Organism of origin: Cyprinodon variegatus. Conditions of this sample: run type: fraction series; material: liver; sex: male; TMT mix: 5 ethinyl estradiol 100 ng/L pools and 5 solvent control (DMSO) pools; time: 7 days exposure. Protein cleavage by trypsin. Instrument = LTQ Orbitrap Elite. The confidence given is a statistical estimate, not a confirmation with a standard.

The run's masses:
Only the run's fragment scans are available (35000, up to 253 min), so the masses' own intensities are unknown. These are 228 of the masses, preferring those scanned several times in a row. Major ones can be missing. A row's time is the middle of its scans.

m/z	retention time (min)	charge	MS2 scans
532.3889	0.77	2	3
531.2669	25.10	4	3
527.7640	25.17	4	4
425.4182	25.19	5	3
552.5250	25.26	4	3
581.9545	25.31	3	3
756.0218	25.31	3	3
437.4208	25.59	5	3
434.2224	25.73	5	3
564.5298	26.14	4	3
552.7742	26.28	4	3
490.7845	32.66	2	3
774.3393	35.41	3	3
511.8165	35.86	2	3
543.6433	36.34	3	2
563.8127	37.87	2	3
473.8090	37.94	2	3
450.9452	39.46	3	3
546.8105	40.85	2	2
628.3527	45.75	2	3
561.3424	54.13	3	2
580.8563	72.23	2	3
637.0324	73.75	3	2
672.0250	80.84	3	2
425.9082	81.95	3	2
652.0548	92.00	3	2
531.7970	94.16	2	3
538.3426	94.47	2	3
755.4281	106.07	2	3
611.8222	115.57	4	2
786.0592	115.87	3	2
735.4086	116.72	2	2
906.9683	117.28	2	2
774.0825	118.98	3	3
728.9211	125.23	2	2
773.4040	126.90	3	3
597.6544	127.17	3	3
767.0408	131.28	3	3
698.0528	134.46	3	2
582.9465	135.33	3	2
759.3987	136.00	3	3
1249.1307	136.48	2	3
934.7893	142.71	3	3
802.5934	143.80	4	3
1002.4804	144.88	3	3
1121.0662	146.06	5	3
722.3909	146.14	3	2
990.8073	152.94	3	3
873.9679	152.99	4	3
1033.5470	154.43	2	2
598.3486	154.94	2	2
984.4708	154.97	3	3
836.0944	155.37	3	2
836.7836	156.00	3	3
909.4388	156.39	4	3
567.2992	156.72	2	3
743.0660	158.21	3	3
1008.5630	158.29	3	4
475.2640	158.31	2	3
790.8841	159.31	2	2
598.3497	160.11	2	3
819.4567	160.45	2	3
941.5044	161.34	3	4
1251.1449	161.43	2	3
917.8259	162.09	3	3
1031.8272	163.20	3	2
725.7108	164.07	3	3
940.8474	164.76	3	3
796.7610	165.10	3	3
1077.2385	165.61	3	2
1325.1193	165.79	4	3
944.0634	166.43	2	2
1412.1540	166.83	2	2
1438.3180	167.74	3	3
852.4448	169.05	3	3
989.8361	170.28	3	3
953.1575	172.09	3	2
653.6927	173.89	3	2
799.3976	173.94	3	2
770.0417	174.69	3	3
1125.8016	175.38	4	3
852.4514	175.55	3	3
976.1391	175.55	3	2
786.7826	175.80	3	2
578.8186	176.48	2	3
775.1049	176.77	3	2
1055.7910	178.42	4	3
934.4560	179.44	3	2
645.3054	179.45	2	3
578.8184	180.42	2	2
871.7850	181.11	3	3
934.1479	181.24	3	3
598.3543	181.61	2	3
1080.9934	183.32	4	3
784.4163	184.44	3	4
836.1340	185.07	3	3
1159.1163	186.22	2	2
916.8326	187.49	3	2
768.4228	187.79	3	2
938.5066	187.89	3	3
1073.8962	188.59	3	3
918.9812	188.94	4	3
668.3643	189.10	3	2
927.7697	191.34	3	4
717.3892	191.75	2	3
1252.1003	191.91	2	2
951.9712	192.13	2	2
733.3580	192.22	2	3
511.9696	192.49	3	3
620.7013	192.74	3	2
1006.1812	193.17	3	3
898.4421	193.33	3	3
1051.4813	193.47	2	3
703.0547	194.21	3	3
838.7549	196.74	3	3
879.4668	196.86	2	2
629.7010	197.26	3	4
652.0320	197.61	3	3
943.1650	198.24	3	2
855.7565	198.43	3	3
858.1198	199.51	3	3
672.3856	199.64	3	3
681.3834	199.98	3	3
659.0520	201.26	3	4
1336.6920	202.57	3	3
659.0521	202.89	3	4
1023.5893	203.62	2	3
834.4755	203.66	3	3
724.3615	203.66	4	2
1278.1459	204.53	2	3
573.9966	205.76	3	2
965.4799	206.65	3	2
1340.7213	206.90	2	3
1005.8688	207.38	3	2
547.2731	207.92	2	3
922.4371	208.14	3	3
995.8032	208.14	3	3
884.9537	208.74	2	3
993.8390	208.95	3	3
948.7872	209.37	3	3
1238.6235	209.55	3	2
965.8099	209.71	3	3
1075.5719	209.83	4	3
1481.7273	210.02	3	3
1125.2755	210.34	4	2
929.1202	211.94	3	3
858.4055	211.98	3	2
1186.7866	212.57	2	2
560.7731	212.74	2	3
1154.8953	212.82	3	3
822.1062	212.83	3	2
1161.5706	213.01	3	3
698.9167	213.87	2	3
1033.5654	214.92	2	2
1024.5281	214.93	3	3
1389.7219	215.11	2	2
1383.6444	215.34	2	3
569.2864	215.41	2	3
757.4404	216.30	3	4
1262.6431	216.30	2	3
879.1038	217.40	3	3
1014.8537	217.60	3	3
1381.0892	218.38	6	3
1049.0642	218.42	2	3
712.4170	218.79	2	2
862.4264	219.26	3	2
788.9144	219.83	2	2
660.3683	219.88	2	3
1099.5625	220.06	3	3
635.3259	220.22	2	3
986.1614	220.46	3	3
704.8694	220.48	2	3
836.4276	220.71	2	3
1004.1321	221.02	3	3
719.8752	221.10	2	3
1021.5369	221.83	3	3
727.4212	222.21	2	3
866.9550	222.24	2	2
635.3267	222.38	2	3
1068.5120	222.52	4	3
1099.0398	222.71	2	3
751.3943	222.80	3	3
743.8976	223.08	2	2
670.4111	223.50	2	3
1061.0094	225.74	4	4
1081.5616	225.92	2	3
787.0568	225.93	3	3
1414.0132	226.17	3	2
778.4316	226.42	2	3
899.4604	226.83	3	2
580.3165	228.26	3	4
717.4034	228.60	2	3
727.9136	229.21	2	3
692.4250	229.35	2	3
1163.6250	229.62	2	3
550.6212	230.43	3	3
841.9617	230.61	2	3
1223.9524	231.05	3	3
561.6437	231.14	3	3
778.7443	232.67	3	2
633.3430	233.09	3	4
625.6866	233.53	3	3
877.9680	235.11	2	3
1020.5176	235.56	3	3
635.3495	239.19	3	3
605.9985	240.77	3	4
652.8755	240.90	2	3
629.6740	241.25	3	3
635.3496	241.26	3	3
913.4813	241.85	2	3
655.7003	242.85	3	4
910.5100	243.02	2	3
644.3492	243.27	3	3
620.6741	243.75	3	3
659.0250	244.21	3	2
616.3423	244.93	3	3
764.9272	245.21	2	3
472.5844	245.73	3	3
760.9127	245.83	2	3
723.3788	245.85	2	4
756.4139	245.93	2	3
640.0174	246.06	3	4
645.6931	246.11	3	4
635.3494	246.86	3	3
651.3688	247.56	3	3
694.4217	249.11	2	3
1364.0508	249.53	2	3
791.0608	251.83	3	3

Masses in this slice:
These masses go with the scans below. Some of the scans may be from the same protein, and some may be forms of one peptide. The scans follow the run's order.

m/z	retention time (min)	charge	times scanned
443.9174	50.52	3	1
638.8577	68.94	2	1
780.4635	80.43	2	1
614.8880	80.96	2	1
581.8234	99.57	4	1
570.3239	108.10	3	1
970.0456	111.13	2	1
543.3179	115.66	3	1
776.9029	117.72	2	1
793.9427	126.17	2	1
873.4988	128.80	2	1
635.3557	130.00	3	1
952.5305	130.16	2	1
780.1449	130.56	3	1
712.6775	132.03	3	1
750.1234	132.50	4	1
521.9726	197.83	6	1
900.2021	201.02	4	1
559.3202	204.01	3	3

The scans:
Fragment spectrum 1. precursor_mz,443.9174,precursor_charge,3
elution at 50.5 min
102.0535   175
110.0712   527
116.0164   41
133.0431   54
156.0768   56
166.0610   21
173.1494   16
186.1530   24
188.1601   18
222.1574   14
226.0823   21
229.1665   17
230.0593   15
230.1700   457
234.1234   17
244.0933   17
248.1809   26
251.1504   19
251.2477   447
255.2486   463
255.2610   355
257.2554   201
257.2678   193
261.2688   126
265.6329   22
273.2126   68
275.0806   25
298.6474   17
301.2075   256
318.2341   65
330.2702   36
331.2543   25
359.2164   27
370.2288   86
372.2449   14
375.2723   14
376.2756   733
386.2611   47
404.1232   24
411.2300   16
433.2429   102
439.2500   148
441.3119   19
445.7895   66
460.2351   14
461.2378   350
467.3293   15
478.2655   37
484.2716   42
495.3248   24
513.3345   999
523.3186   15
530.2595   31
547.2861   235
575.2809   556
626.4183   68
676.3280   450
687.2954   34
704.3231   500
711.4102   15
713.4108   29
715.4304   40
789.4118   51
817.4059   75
Top hit: [TMT6plex]-AC[Carbamidomethyl]NELHK[TMT6plex]
Confidence in the match: secure, 99%
Other candidates: nothing close
Source protein: Aldo-keto reductase family 7, member A3 (aflatoxin aldehyde reductase) (A0A3Q2GI98)
Fragment matches:
513.3345,y2
376.2756,y1
575.2809,b3
110.0712,H immonium
704.3231,b4
230.1700,cleaved tag
676.3280,a4
461.2378,b2
301.2075,b1
547.2861,a3
102.0535,E immonium
433.2429,a2
817.4059,b5
273.2126,a1
626.4183,y3
133.0431,C(cam) immonium
789.4118,a5
687.2954,b4-NH3
275.0806,int C[Carbamidomethyl]N
495.3248,y2-H2O
404.1232,int C[Carbamidomethyl]NE
226.0823,int NE-H2O
251.1504,int LH
244.0933,int NE

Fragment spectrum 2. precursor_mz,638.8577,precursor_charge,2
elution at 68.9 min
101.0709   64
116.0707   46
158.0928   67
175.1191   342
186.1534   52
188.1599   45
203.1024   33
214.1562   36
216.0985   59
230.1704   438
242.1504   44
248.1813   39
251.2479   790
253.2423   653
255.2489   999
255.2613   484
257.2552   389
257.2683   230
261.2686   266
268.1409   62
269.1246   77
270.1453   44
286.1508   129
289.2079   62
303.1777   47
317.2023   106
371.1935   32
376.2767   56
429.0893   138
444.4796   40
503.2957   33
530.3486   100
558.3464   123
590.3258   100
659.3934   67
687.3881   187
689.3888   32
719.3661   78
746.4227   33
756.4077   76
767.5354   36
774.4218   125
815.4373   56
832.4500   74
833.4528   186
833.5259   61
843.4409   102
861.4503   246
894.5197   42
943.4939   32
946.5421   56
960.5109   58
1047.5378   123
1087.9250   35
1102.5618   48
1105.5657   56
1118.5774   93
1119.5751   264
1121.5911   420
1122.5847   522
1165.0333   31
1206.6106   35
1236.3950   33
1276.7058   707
Top hit: [TMT6plex]-SQLESSLQR
Confidence in the match: secure, 99%
Other candidates: nothing close
Source protein: Aldo-keto reductase family 7, member A3 (aflatoxin aldehyde reductase) (A0A3Q2GI98)
Fragment matches:
1276.7058,precursor
230.1704,cleaved tag
175.1191,y1
861.4503,b6
687.3881,b4
833.4528,a6
286.1508,y2-NH3
774.4218,b5
558.3464,b3
317.2023,b1
843.4409,b6-H2O
590.3258,y5
530.3486,a3
719.3661,y6
756.4077,b5-H2O
832.4500,y7
158.0928,y1-NH3
659.3934,a4
101.0709,Q immonium
289.2079,a1
960.5109,y8
303.1777,y2
746.4227,a5
503.2957,y4
371.1935,int QLE

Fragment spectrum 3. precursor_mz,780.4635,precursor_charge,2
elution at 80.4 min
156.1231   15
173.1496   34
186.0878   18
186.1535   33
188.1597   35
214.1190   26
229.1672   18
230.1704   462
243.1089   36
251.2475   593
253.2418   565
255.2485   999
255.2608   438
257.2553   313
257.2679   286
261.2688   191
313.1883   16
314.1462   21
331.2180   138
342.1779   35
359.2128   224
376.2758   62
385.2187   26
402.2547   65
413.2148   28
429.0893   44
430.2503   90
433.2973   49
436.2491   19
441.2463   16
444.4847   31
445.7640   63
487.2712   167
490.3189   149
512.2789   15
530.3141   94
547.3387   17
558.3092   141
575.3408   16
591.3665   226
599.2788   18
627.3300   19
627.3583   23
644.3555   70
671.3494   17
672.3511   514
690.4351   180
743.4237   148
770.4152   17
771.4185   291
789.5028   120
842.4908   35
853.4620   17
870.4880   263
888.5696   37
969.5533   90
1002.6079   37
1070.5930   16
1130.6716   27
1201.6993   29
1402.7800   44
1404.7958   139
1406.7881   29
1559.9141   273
Top hit: [TMT6plex]-EAGANVVVTGGK[TMT6plex]
Confidence in the match: secure, 99%
Other candidates: nothing close
Source protein: T-complex protein 1 subunit theta (A0A3Q2FJ13)
Fragment matches:
672.3511,b5
230.1704,cleaved tag
771.4185,b6
1559.9141,precursor
870.4880,b7
591.3665,y4
359.2128,b1
690.4351,y5
487.2712,b3
490.3189,y3
743.4237,a6
558.3092,b4
331.2180,a1
789.5028,y6
530.3141,a4
969.5533,b8
430.2503,b2
644.3555,a5
402.2547,a2
376.2758,y1
433.2973,y2
1002.6079,y8
888.5696,y7
243.1089,int GAN
842.4908,a7
342.1779,int GANV
1201.6993,y11
1130.6716,y10
314.1462,int AGAN
853.4620,b7-NH3
313.1883,int NVV

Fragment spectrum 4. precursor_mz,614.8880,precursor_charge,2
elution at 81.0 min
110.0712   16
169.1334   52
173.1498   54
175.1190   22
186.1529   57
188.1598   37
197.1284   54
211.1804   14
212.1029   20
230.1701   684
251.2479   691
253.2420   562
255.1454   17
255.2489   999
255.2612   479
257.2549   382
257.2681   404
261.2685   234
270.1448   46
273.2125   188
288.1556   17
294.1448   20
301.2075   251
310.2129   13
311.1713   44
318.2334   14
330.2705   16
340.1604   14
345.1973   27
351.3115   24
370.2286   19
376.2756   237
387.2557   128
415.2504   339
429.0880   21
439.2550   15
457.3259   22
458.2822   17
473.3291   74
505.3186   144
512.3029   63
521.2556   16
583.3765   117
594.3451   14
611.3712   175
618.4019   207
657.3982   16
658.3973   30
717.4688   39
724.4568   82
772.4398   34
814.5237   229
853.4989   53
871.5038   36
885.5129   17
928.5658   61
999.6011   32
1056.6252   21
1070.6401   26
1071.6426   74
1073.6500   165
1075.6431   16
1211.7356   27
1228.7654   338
Top hit: [TMT6plex]-ANPVLEK[TMT6plex]
Confidence in the match: secure, 99%
Other candidates: nothing close
Source protein: Ribosomal protein L5 (RPL5, A0A3Q2CF63)
Fragment matches:
230.1701,cleaved tag
415.2504,b2
1228.7654,precursor
301.2075,b1
376.2756,y1
814.5237,y5
618.4019,y3
273.2125,a1
611.3712,b4
505.3186,y2
387.2557,a2
583.3765,a4
724.4568,b5
512.3029,b3
928.5658,y6
853.4989,b6
311.1713,int NPV
717.4688,y4
439.2550,int PVLE
594.3451,b4-NH3
310.2129,int PVL

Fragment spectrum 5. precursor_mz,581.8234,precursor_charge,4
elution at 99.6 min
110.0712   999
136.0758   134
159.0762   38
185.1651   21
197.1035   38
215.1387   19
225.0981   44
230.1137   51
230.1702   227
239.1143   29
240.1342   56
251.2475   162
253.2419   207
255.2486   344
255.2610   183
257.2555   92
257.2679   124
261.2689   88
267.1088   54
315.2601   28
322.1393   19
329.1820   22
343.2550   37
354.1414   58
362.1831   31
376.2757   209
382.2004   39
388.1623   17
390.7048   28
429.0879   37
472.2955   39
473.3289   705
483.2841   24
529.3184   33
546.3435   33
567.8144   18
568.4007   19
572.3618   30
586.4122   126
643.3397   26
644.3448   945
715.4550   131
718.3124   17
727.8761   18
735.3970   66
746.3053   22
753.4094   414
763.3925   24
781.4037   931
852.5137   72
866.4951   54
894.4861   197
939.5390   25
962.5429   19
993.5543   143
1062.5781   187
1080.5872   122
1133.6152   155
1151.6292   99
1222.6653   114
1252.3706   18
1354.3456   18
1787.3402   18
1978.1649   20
Top hit: [TMT6plex]-IEGDHIVSAAYSHELPK[TMT6plex]
Confidence in the match: secure, 99%
Other candidates: nothing close
Source protein: Ribosomal protein L5 (RPL5, A0A3Q2CF63)
Fragment matches:
110.0712,H immonium
644.3448,b4
781.4037,b5
473.3289,y2
753.4094,a5
230.1702,cleaved tag
376.2757,y1
894.4861,b6
1062.5781,b8-H2O
1133.6152,b9-H2O
993.5543,b7
136.0758,Y immonium
715.4550,y4
586.4122,y3
1080.5872,b8
1222.6653,b10
1151.6292,b9
852.5137,y5
354.1414,int SHE
267.1088,int HE
866.4951,a6
230.1137,int SAA
225.0981,int SH
472.2955,b2
382.2004,b5-H2O++
197.1035,int SH-CO
159.0762,int SA
343.2550,b1
529.3184,b3
239.1143,int HE-CO
315.2601,a1
939.5390,y6
763.3925,b5-H2O
329.1820,int VSAA
322.1393,int AYS
568.4007,y3-H2O
727.8761,b12-H2O++
388.1623,int YSH

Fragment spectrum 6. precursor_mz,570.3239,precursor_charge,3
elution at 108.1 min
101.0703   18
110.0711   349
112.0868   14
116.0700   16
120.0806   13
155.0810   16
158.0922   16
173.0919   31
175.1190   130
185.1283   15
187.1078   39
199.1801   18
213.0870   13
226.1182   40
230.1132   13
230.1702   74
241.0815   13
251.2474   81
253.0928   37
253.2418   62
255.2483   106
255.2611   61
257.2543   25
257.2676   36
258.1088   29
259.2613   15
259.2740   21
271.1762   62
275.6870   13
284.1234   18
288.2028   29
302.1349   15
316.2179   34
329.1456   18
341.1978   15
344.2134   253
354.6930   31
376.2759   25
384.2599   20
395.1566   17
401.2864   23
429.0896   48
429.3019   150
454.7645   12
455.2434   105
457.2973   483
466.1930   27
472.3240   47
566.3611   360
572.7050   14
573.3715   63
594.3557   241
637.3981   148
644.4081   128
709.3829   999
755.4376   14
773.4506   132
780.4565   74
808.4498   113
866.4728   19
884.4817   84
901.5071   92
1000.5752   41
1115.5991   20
Top hit: [TMT6plex]-NLHDVQEATALIR
Confidence in the match: secure, 99%
Other candidates: nothing close
Source protein: T-complex protein 1 subunit theta (A0A3Q2FJ13)
Fragment matches:
709.3829,b4
457.2973,b2
566.3611,a3
110.0711,H immonium
344.2134,b1
594.3557,b3
429.3019,a2
773.4506,y7
175.1190,y1
644.4081,y6
808.4498,b5
901.5071,y8
884.4817,y8-NH3
230.1702,cleaved tag
780.4565,a5
573.3715,y5
271.1762,y2-NH3
472.3240,y4
1000.5752,y9
253.0928,int HD
316.2179,a1
173.0919,int AT
258.1088,int QE
288.2028,y2
401.2864,y3
384.2599,y3-NH3
1115.5991,y10
329.1456,int QEA
101.0703,Q immonium
284.1234,int EAT-H2O
155.0810,int AT-H2O
158.0922,y1-NH3
185.1283,int AL
302.1349,int EAT
755.4376,y7-H2O
112.0868,R-NH3 immonium
230.1132,int QE-CO

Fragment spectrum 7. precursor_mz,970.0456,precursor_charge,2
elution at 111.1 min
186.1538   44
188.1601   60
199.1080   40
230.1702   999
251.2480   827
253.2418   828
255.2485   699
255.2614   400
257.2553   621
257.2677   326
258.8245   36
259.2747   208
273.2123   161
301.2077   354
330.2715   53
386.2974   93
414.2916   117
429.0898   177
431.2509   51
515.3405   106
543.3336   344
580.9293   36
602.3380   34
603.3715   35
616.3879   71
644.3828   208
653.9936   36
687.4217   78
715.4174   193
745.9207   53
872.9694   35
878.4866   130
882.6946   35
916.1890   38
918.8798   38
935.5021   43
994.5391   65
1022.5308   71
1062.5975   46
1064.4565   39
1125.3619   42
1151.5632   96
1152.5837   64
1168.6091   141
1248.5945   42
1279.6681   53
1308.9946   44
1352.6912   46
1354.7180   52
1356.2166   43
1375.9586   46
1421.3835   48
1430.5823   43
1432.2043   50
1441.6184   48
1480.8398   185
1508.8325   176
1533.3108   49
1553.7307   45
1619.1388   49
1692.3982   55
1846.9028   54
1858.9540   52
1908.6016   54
Top hit: [TMT6plex]-ALETAYGSEK[TMT6plex]PTLT
Confidence in the match: secure, 99%
Other candidates: nothing close
Source protein: Aldo-keto reductase family 7, member A3 (aflatoxin aldehyde reductase) (A0A3Q2GI98)
Fragment matches:
230.1702,cleaved tag
301.2077,b1
543.3336,b3
644.3828,b4
715.4174,b5
1480.8398,a10
1508.8325,b10
273.2123,a1
878.4866,b6
414.2916,b2
515.3405,a3
1151.5632,b9
386.2974,a2
687.4217,a5
616.3879,a4
1022.5308,b8
994.5391,a8
745.9207,b10-H2O++
431.2509,y4
935.5021,b7

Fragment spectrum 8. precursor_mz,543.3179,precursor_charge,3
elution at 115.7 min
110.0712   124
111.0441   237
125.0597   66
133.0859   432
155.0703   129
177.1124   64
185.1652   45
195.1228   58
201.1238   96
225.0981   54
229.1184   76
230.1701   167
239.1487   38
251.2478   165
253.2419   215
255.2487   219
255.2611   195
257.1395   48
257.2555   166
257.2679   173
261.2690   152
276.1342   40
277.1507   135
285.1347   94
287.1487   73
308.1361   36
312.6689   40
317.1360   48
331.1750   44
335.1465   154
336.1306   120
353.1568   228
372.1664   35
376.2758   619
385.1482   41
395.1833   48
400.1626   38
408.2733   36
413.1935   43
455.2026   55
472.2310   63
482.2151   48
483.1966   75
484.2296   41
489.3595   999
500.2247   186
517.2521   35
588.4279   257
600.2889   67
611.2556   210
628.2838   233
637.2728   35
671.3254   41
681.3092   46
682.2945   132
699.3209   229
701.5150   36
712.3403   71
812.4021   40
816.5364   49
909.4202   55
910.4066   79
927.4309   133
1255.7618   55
Top hit: QSHFQAIDLVLK[TMT6plex]
Confidence in the match: secure, 99%
Other candidates: nothing close
Source protein: Aldo-keto reductase family 7, member A3 (aflatoxin aldehyde reductase) (A0A3Q2GI98)
Fragment matches:
489.3595,y2
376.2758,y1
588.4279,y3
628.2838,b5
699.3209,b6
353.1568,b3
611.2556,b5-NH3
500.2247,b4
230.1701,cleaved tag
335.1465,b3-H2O
927.4309,b8
682.2945,b6-NH3
110.0712,H immonium
336.1306,b3-NH3
201.1238,int ID-CO
285.1347,int HF
910.4066,b8-NH3
229.1184,int ID
483.1966,b4-NH3
600.2889,a5
472.2310,a4
909.4202,b8-H2O
225.0981,int SH
816.5364,y5
482.2151,b4-H2O
257.1395,int HF-CO
681.3092,b6-H2O
413.1935,int HFQ
484.2296,int HFQA
671.3254,a6
812.4021,b7
276.1342,int FQ
701.5150,y4
372.1664,int SHF

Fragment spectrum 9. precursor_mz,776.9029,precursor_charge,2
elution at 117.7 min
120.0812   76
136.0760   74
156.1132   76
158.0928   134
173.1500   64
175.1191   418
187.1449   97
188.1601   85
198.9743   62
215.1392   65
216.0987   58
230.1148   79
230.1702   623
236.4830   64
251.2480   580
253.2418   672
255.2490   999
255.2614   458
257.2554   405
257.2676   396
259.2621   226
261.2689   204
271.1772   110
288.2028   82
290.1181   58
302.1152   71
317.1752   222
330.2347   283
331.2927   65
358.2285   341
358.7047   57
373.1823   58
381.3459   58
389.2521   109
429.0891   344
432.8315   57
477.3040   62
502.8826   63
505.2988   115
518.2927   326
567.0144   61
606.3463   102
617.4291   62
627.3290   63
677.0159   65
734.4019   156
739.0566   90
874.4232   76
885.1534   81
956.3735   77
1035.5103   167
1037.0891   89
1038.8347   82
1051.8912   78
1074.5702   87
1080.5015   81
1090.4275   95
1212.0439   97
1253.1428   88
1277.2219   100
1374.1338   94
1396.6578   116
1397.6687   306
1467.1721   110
Top hit: [TMT6plex]-QFTQWDETLR
Confidence in the match: secure, 99%
Other candidates: nothing close
Source protein: Dynactin 3 (p22) (A0A3Q2DCF2)
Fragment matches:
230.1702,cleaved tag
175.1191,y1
358.2285,b1
518.2927,y4
330.2347,a1
1035.5103,b6
734.4019,b4
158.0928,y1-NH3
505.2988,b2
271.1772,y2-NH3
389.2521,y3
606.3463,b3
288.2028,y2
120.0812,F immonium
477.3040,a2

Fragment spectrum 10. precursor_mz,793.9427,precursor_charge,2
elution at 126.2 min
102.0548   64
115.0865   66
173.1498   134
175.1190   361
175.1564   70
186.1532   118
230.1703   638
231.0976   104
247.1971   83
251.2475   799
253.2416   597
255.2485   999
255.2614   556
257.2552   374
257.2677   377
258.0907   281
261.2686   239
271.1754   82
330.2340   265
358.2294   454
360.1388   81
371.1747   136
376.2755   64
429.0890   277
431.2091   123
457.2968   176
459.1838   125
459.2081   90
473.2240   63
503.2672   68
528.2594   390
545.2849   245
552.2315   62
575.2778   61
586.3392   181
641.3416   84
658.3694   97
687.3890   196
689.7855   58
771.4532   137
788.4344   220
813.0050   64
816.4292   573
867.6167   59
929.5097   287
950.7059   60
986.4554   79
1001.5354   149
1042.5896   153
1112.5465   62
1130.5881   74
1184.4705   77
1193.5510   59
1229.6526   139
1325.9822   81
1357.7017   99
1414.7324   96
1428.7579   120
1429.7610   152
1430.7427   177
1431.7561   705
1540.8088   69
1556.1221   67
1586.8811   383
Top hit: [TMT6plex]-QVETELLPC[Carbamidomethyl]LR
Confidence in the match: secure, 99%
Other candidates: nothing close
Source protein: Aldo-keto reductase family 7, member A3 (aflatoxin aldehyde reductase) (A0A3Q2GI98)
Fragment matches:
230.1703,cleaved tag
816.4292,b5
358.2294,b1
528.2594,y4-NH3
1586.8811,precursor
175.1190,y1
929.5097,b6
330.2340,a1
545.2849,y4
788.4344,a5
687.3890,b4
586.3392,b3
457.2968,b2
1042.5896,b7
1001.5354,y8
1229.6526,y10
771.4532,y6
371.1747,int LPC[Carbamidomethyl]
431.2091,y3-NH3
658.3694,y5
459.2081,int VETE
641.3416,y5-NH3
271.1754,y2-NH3
360.1388,int ETE
1130.5881,y9
102.0548,E immonium
473.2240,int ETEL

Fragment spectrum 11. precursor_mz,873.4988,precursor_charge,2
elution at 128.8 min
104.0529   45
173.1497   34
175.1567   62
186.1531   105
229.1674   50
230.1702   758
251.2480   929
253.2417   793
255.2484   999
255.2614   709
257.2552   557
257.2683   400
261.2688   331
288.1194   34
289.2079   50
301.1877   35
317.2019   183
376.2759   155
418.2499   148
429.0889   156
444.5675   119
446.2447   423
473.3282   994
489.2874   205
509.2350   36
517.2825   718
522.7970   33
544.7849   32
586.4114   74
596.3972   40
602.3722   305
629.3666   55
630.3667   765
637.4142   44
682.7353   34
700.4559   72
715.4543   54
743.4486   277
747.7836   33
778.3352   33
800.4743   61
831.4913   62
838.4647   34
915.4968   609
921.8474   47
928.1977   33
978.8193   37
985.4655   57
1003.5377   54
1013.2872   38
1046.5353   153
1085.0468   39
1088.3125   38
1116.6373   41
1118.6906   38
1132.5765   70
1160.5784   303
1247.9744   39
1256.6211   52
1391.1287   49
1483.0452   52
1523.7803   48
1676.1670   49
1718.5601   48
Top hit: [TMT6plex]-SEAIIGDMNLPK[TMT6plex]
Confidence in the match: secure, 99%
Other candidates: nothing close
Source protein: Aldo-keto reductase family 7, member A3 (aflatoxin aldehyde reductase) (A0A3Q2GI98)
Fragment matches:
473.3282,y2
630.3667,b4
230.1702,cleaved tag
517.2825,b3
915.4968,b7
446.2447,b2
602.3722,a4
1160.5784,b9
743.4486,b5
489.2874,a3
317.2019,b1
376.2759,y1
1046.5353,b8
418.2499,a2
586.4114,y3
700.4559,y4
831.4913,y5
800.4743,b6
1003.5377,y7
715.4543,a5
289.2079,a1
104.0529,M immonium
1116.6373,y8

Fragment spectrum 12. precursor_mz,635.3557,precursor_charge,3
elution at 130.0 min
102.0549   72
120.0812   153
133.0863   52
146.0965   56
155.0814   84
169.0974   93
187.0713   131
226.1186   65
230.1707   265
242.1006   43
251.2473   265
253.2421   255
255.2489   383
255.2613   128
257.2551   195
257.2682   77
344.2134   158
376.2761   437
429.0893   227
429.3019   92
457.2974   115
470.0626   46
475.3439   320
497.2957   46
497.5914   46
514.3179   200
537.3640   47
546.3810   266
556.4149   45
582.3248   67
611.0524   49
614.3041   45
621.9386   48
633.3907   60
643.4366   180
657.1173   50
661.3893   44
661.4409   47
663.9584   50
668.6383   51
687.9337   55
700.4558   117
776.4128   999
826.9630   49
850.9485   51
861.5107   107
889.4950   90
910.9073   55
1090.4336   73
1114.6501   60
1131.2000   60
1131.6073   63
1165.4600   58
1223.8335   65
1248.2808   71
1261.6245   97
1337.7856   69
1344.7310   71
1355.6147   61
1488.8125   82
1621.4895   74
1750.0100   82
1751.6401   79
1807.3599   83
Top hit: [TMT6plex]-NIGFDIEGEGPAVK[TMT6plex]
Confidence in the match: secure, 99%
Other candidates: nothing close
Source protein: T-complex protein 1 subunit theta (A0A3Q2FJ13)
Fragment matches:
776.4128,b5
376.2761,y1
475.3439,y2
546.3810,y3
230.1707,cleaved tag
514.3179,b3
643.4366,y4
344.2134,b1
120.0812,F immonium
187.0713,int EG
700.4558,y5
457.2974,b2
1261.6245,b10
169.0974,int PA
429.3019,a2
889.4950,b6
155.0814,int GP
102.0549,E immonium
226.1186,int GPA
633.3907,a4
497.2957,b3-NH3
661.3893,b4

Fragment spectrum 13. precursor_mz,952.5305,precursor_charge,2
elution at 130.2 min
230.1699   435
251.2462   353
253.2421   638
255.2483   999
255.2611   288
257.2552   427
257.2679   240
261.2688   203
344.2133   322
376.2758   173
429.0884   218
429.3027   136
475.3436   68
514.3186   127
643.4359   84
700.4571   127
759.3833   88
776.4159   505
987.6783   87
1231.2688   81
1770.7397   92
The same neutral mass as scan 12, in a different charge state and at about the same time. Shared peaks include that scan's b1, b3, b5, y1, y2, y4 and y5.
Top hit: [TMT6plex]-NIGFDIEGEGPAVK[TMT6plex]
Confidence in the match: secure, 99%
Other candidates: nothing close
Source protein: T-complex protein 1 subunit theta (A0A3Q2FJ13)
Fragment matches:
776.4159,b5
230.1699,cleaved tag
344.2133,b1
376.2758,y1
429.3027,a2
700.4571,y5
514.3186,b3
759.3833,b5-NH3
643.4359,y4
475.3436,y2

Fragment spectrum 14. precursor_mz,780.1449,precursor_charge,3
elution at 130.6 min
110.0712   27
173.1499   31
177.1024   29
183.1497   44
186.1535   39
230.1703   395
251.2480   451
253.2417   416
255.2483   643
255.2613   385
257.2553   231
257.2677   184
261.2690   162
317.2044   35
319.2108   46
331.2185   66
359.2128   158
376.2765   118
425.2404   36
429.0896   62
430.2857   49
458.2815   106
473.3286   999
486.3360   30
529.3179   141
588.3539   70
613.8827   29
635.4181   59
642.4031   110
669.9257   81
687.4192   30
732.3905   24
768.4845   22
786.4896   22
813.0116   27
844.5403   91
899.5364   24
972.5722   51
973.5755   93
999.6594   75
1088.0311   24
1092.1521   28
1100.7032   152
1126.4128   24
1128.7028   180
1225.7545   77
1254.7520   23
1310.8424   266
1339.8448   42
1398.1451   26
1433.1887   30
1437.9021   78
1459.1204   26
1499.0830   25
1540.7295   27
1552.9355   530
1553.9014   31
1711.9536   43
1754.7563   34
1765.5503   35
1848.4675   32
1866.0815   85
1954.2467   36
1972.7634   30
Top hit: [TMT6plex]-EVAIK[TMT6plex]EPLVDVVDPK[TMT6plex]
Confidence in the match: secure, 99%
Other candidates: nothing close
Source protein: type I protein arginine methyltransferase (A0A3Q2CCR9)
Fragment matches:
473.3286,y2
1552.9355,b10
230.1703,cleaved tag
1128.7028,b6
359.2128,b1
1100.7032,a6
529.3179,b3
376.2765,y1
642.4031,b4
458.2815,b2
1866.0815,b13
669.9257,b8++
1437.9021,b9
1225.7545,b7
999.6594,b5
588.3539,y3
331.2185,a1
430.2857,a2
425.2404,int PLVD
687.4192,y4
786.4896,y5
768.4845,y5-H2O

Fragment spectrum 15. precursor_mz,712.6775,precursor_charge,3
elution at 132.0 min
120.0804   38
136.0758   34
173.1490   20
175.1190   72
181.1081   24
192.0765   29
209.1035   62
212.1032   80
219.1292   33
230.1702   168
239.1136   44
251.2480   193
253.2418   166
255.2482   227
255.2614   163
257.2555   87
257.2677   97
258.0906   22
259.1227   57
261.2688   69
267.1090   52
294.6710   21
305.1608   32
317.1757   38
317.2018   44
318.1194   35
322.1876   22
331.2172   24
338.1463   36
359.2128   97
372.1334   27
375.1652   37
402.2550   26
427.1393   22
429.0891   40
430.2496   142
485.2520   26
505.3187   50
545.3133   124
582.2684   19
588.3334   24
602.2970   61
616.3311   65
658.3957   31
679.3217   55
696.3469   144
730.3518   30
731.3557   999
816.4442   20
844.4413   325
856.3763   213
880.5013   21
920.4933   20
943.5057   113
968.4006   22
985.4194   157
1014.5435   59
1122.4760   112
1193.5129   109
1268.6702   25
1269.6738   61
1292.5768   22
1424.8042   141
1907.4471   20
Top hit: [TMT6plex]-EAWDLVAHEC[Carbamidomethyl]PNYFR
Confidence in the match: secure, 99%
Other candidates: nothing close
Source protein: Aldo-keto reductase family 7, member A3 (aflatoxin aldehyde reductase) (A0A3Q2GI98)
Fragment matches:
731.3557,b4
844.4413,b5
856.3763,y6
230.1702,cleaved tag
985.4194,y7
696.3469,y5
430.2496,b2
943.5057,b6
1122.4760,y8
1193.5129,y9
359.2128,b1
212.1032,int PN
175.1190,y1
616.3311,b3
209.1035,int AH
1014.5435,b7
679.3217,y5-NH3
267.1090,int HE
239.1136,int HE-CO
120.0804,F immonium
375.1652,int PNY
338.1463,int AHE
136.0758,Y immonium
305.1608,y2-NH3
372.1334,int C[Carbamidomethyl]PN
485.2520,y3
402.2550,a2
331.2172,a1
181.1081,int AH-CO
588.3334,a3
258.0906,int C[Carbamidomethyl]P
1292.5768,y10
968.4006,y7-NH3
322.1876,y2
427.1393,int HEC[Carbamidomethyl]
816.4442,a5
582.2684,y4-NH3

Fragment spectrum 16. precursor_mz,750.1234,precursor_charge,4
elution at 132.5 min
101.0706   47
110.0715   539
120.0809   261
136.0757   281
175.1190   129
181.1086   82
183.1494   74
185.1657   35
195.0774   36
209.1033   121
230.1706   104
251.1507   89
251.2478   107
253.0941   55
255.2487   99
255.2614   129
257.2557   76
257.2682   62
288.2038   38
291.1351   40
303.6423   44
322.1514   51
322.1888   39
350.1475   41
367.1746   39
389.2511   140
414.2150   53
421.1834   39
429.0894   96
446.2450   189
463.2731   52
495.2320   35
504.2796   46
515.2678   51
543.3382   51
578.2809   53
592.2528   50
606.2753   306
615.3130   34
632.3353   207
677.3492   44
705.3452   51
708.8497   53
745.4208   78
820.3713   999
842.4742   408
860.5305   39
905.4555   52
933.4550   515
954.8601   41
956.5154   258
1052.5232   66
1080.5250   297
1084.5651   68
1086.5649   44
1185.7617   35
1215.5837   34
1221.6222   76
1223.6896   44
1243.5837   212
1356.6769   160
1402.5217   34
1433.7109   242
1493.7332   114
Top hit: [TMT6plex]-TDC[Carbamidomethyl]VDLFYLHAPDHQNPIQDTLR
Confidence in the match: secure, 99%
Other candidates: nothing close
Source protein: Aldo-keto reductase family 7, member A3 (aflatoxin aldehyde reductase) (A0A3Q2GI98)
Fragment matches:
820.3713,b5
110.0715,H immonium
933.4550,b6
842.4742,y7
606.2753,b3
1080.5250,b7
136.0757,Y immonium
120.0809,F immonium
956.5154,y8
1433.7109,y12
1243.5837,b8
632.3353,y5
446.2450,b2
1356.6769,b9
389.2511,y3
175.1190,y1
209.1033,int HA
1493.7332,b10
230.1706,cleaved tag
251.1507,int LH
181.1086,int HA-CO
745.4208,y6
1084.5651,y9
1052.5232,a7
253.0941,int DH
578.2809,a3
708.8497,y12-NH3++
414.2150,int YLH
905.4555,a6
705.3452,b4
101.0706,Q immonium
504.2796,y4
677.3492,a4
350.1475,int PDH
421.1834,int HAPD
322.1888,int LHA
288.2038,y2
615.3130,y5-NH3

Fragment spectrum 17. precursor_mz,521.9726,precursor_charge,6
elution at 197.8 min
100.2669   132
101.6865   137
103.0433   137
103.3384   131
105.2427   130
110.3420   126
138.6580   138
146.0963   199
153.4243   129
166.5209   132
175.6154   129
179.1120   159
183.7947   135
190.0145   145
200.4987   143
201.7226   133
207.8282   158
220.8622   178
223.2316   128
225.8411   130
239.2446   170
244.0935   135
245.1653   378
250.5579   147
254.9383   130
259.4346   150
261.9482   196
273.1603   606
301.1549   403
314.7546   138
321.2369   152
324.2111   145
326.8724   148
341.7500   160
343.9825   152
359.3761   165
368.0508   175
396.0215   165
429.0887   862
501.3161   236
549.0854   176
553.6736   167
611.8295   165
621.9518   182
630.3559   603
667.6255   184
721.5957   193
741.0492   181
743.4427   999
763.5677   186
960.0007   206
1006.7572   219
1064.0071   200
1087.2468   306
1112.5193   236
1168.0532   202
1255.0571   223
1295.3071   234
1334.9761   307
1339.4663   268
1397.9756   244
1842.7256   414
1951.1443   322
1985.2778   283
Top hit: unknown

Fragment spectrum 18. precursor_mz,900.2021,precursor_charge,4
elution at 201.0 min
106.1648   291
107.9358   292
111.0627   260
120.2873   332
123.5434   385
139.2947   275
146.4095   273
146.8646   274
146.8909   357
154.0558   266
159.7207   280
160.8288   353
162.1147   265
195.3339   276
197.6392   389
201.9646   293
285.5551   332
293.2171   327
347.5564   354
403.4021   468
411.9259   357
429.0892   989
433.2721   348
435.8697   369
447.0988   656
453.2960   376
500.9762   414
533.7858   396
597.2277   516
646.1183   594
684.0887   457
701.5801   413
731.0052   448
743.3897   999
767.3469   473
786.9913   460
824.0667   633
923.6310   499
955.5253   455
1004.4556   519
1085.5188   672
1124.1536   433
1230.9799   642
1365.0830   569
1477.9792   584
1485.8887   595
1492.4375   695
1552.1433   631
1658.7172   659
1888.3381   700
Top hit: [TMT6plex]-GNLGDGVLIGMSNMEQLQQNLAAAEEGPLDQR
Confidence in the match: uncertain, 60%
Other candidates: nothing close
Source protein: Aldo-keto reductase family 7, member A3 (aflatoxin aldehyde reductase) (A0A3Q2GI98), if the peptide is right
Fragment matches:
743.3897,b6
1085.5188,y10
955.5253,b8

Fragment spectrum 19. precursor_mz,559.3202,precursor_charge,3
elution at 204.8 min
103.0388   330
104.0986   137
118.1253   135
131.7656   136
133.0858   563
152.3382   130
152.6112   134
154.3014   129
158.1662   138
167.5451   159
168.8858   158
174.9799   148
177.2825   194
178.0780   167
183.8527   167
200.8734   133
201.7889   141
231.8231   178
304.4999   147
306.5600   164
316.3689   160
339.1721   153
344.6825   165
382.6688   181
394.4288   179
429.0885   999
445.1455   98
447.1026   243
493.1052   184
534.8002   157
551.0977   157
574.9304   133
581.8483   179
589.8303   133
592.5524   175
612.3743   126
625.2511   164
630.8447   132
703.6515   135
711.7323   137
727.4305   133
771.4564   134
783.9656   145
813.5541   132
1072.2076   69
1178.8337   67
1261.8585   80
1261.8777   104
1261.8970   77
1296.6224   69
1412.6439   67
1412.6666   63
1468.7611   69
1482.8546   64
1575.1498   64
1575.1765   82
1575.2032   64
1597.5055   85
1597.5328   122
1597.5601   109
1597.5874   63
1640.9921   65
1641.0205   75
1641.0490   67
Top hit: none found

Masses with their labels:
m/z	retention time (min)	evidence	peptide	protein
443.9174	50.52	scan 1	[TMT6plex]-AC[Carbamidomethyl]NELHK[TMT6plex]	Aldo-keto reductase family 7, member A3 (aflatoxin aldehyde reductase) (A0A3Q2GI98)
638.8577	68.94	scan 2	[TMT6plex]-SQLESSLQR	Aldo-keto reductase family 7, member A3 (aflatoxin aldehyde reductase) (A0A3Q2GI98)
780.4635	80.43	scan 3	[TMT6plex]-EAGANVVVTGGK[TMT6plex]	T-complex protein 1 subunit theta (A0A3Q2FJ13)
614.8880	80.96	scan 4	[TMT6plex]-ANPVLEK[TMT6plex]	RPL5
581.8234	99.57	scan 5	[TMT6plex]-IEGDHIVSAAYSHELPK[TMT6plex]	RPL5
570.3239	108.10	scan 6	[TMT6plex]-NLHDVQEATALIR	T-complex protein 1 subunit theta (A0A3Q2FJ13)
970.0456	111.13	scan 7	[TMT6plex]-ALETAYGSEK[TMT6plex]PTLT	Aldo-keto reductase family 7, member A3 (aflatoxin aldehyde reductase) (A0A3Q2GI98)
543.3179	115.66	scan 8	QSHFQAIDLVLK[TMT6plex]	Aldo-keto reductase family 7, member A3 (aflatoxin aldehyde reductase) (A0A3Q2GI98)
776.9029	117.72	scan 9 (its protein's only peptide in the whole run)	[TMT6plex]-QFTQWDETLR	Dynactin 3 (p22) (A0A3Q2DCF2) (rests on one peptide)
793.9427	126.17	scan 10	[TMT6plex]-QVETELLPC[Carbamidomethyl]LR	Aldo-keto reductase family 7, member A3 (aflatoxin aldehyde reductase) (A0A3Q2GI98)
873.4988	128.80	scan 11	[TMT6plex]-SEAIIGDMNLPK[TMT6plex]	Aldo-keto reductase family 7, member A3 (aflatoxin aldehyde reductase) (A0A3Q2GI98)
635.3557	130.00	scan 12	[TMT6plex]-NIGFDIEGEGPAVK[TMT6plex]	T-complex protein 1 subunit theta (A0A3Q2FJ13)
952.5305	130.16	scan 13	[TMT6plex]-NIGFDIEGEGPAVK[TMT6plex]	T-complex protein 1 subunit theta (A0A3Q2FJ13)
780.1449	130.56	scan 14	[TMT6plex]-EVAIK[TMT6plex]EPLVDVVDPK[TMT6plex]	type I protein arginine methyltransferase (A0A3Q2CCR9)
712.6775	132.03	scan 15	[TMT6plex]-EAWDLVAHEC[Carbamidomethyl]PNYFR	Aldo-keto reductase family 7, member A3 (aflatoxin aldehyde reductase) (A0A3Q2GI98)
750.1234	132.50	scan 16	[TMT6plex]-TDC[Carbamidomethyl]VDLFYLHAPDHQNPIQDTLR	Aldo-keto reductase family 7, member A3 (aflatoxin aldehyde reductase) (A0A3Q2GI98)
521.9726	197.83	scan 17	unknown	-
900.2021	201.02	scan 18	[TMT6plex]-GNLGDGVLIGMSNMEQLQQNLAAAEEGPLDQR (uncertain)	Aldo-keto reductase family 7, member A3 (aflatoxin aldehyde reductase) (A0A3Q2GI98), if the peptide is right
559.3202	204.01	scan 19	unknown	-

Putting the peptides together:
- Scans 1, 2, 7, 8, 10, 11, 15 and 16: 8 peptides of Aldo-keto reductase family 7, member A3 (aflatoxin aldehyde reductase) (A0A3Q2GI98). These scans cover residues 80-91, 114-122, 125-154, 199-209, 260-285 and 338-352 of its 352 residues. Scan 18 may belong here too.
- Scans 3, 6, 12 and 13: 3 peptides of T-complex protein 1 subunit theta (A0A3Q2FJ13). These scans cover residues 153-165, 285-296 and 477-490 of its 546 residues.
- Scans 4 and 5: 2 peptides of Ribosomal protein L5 (RPL5, A0A3Q2CF63). These scans cover residues 41-57 and 221-227 of its 270 residues.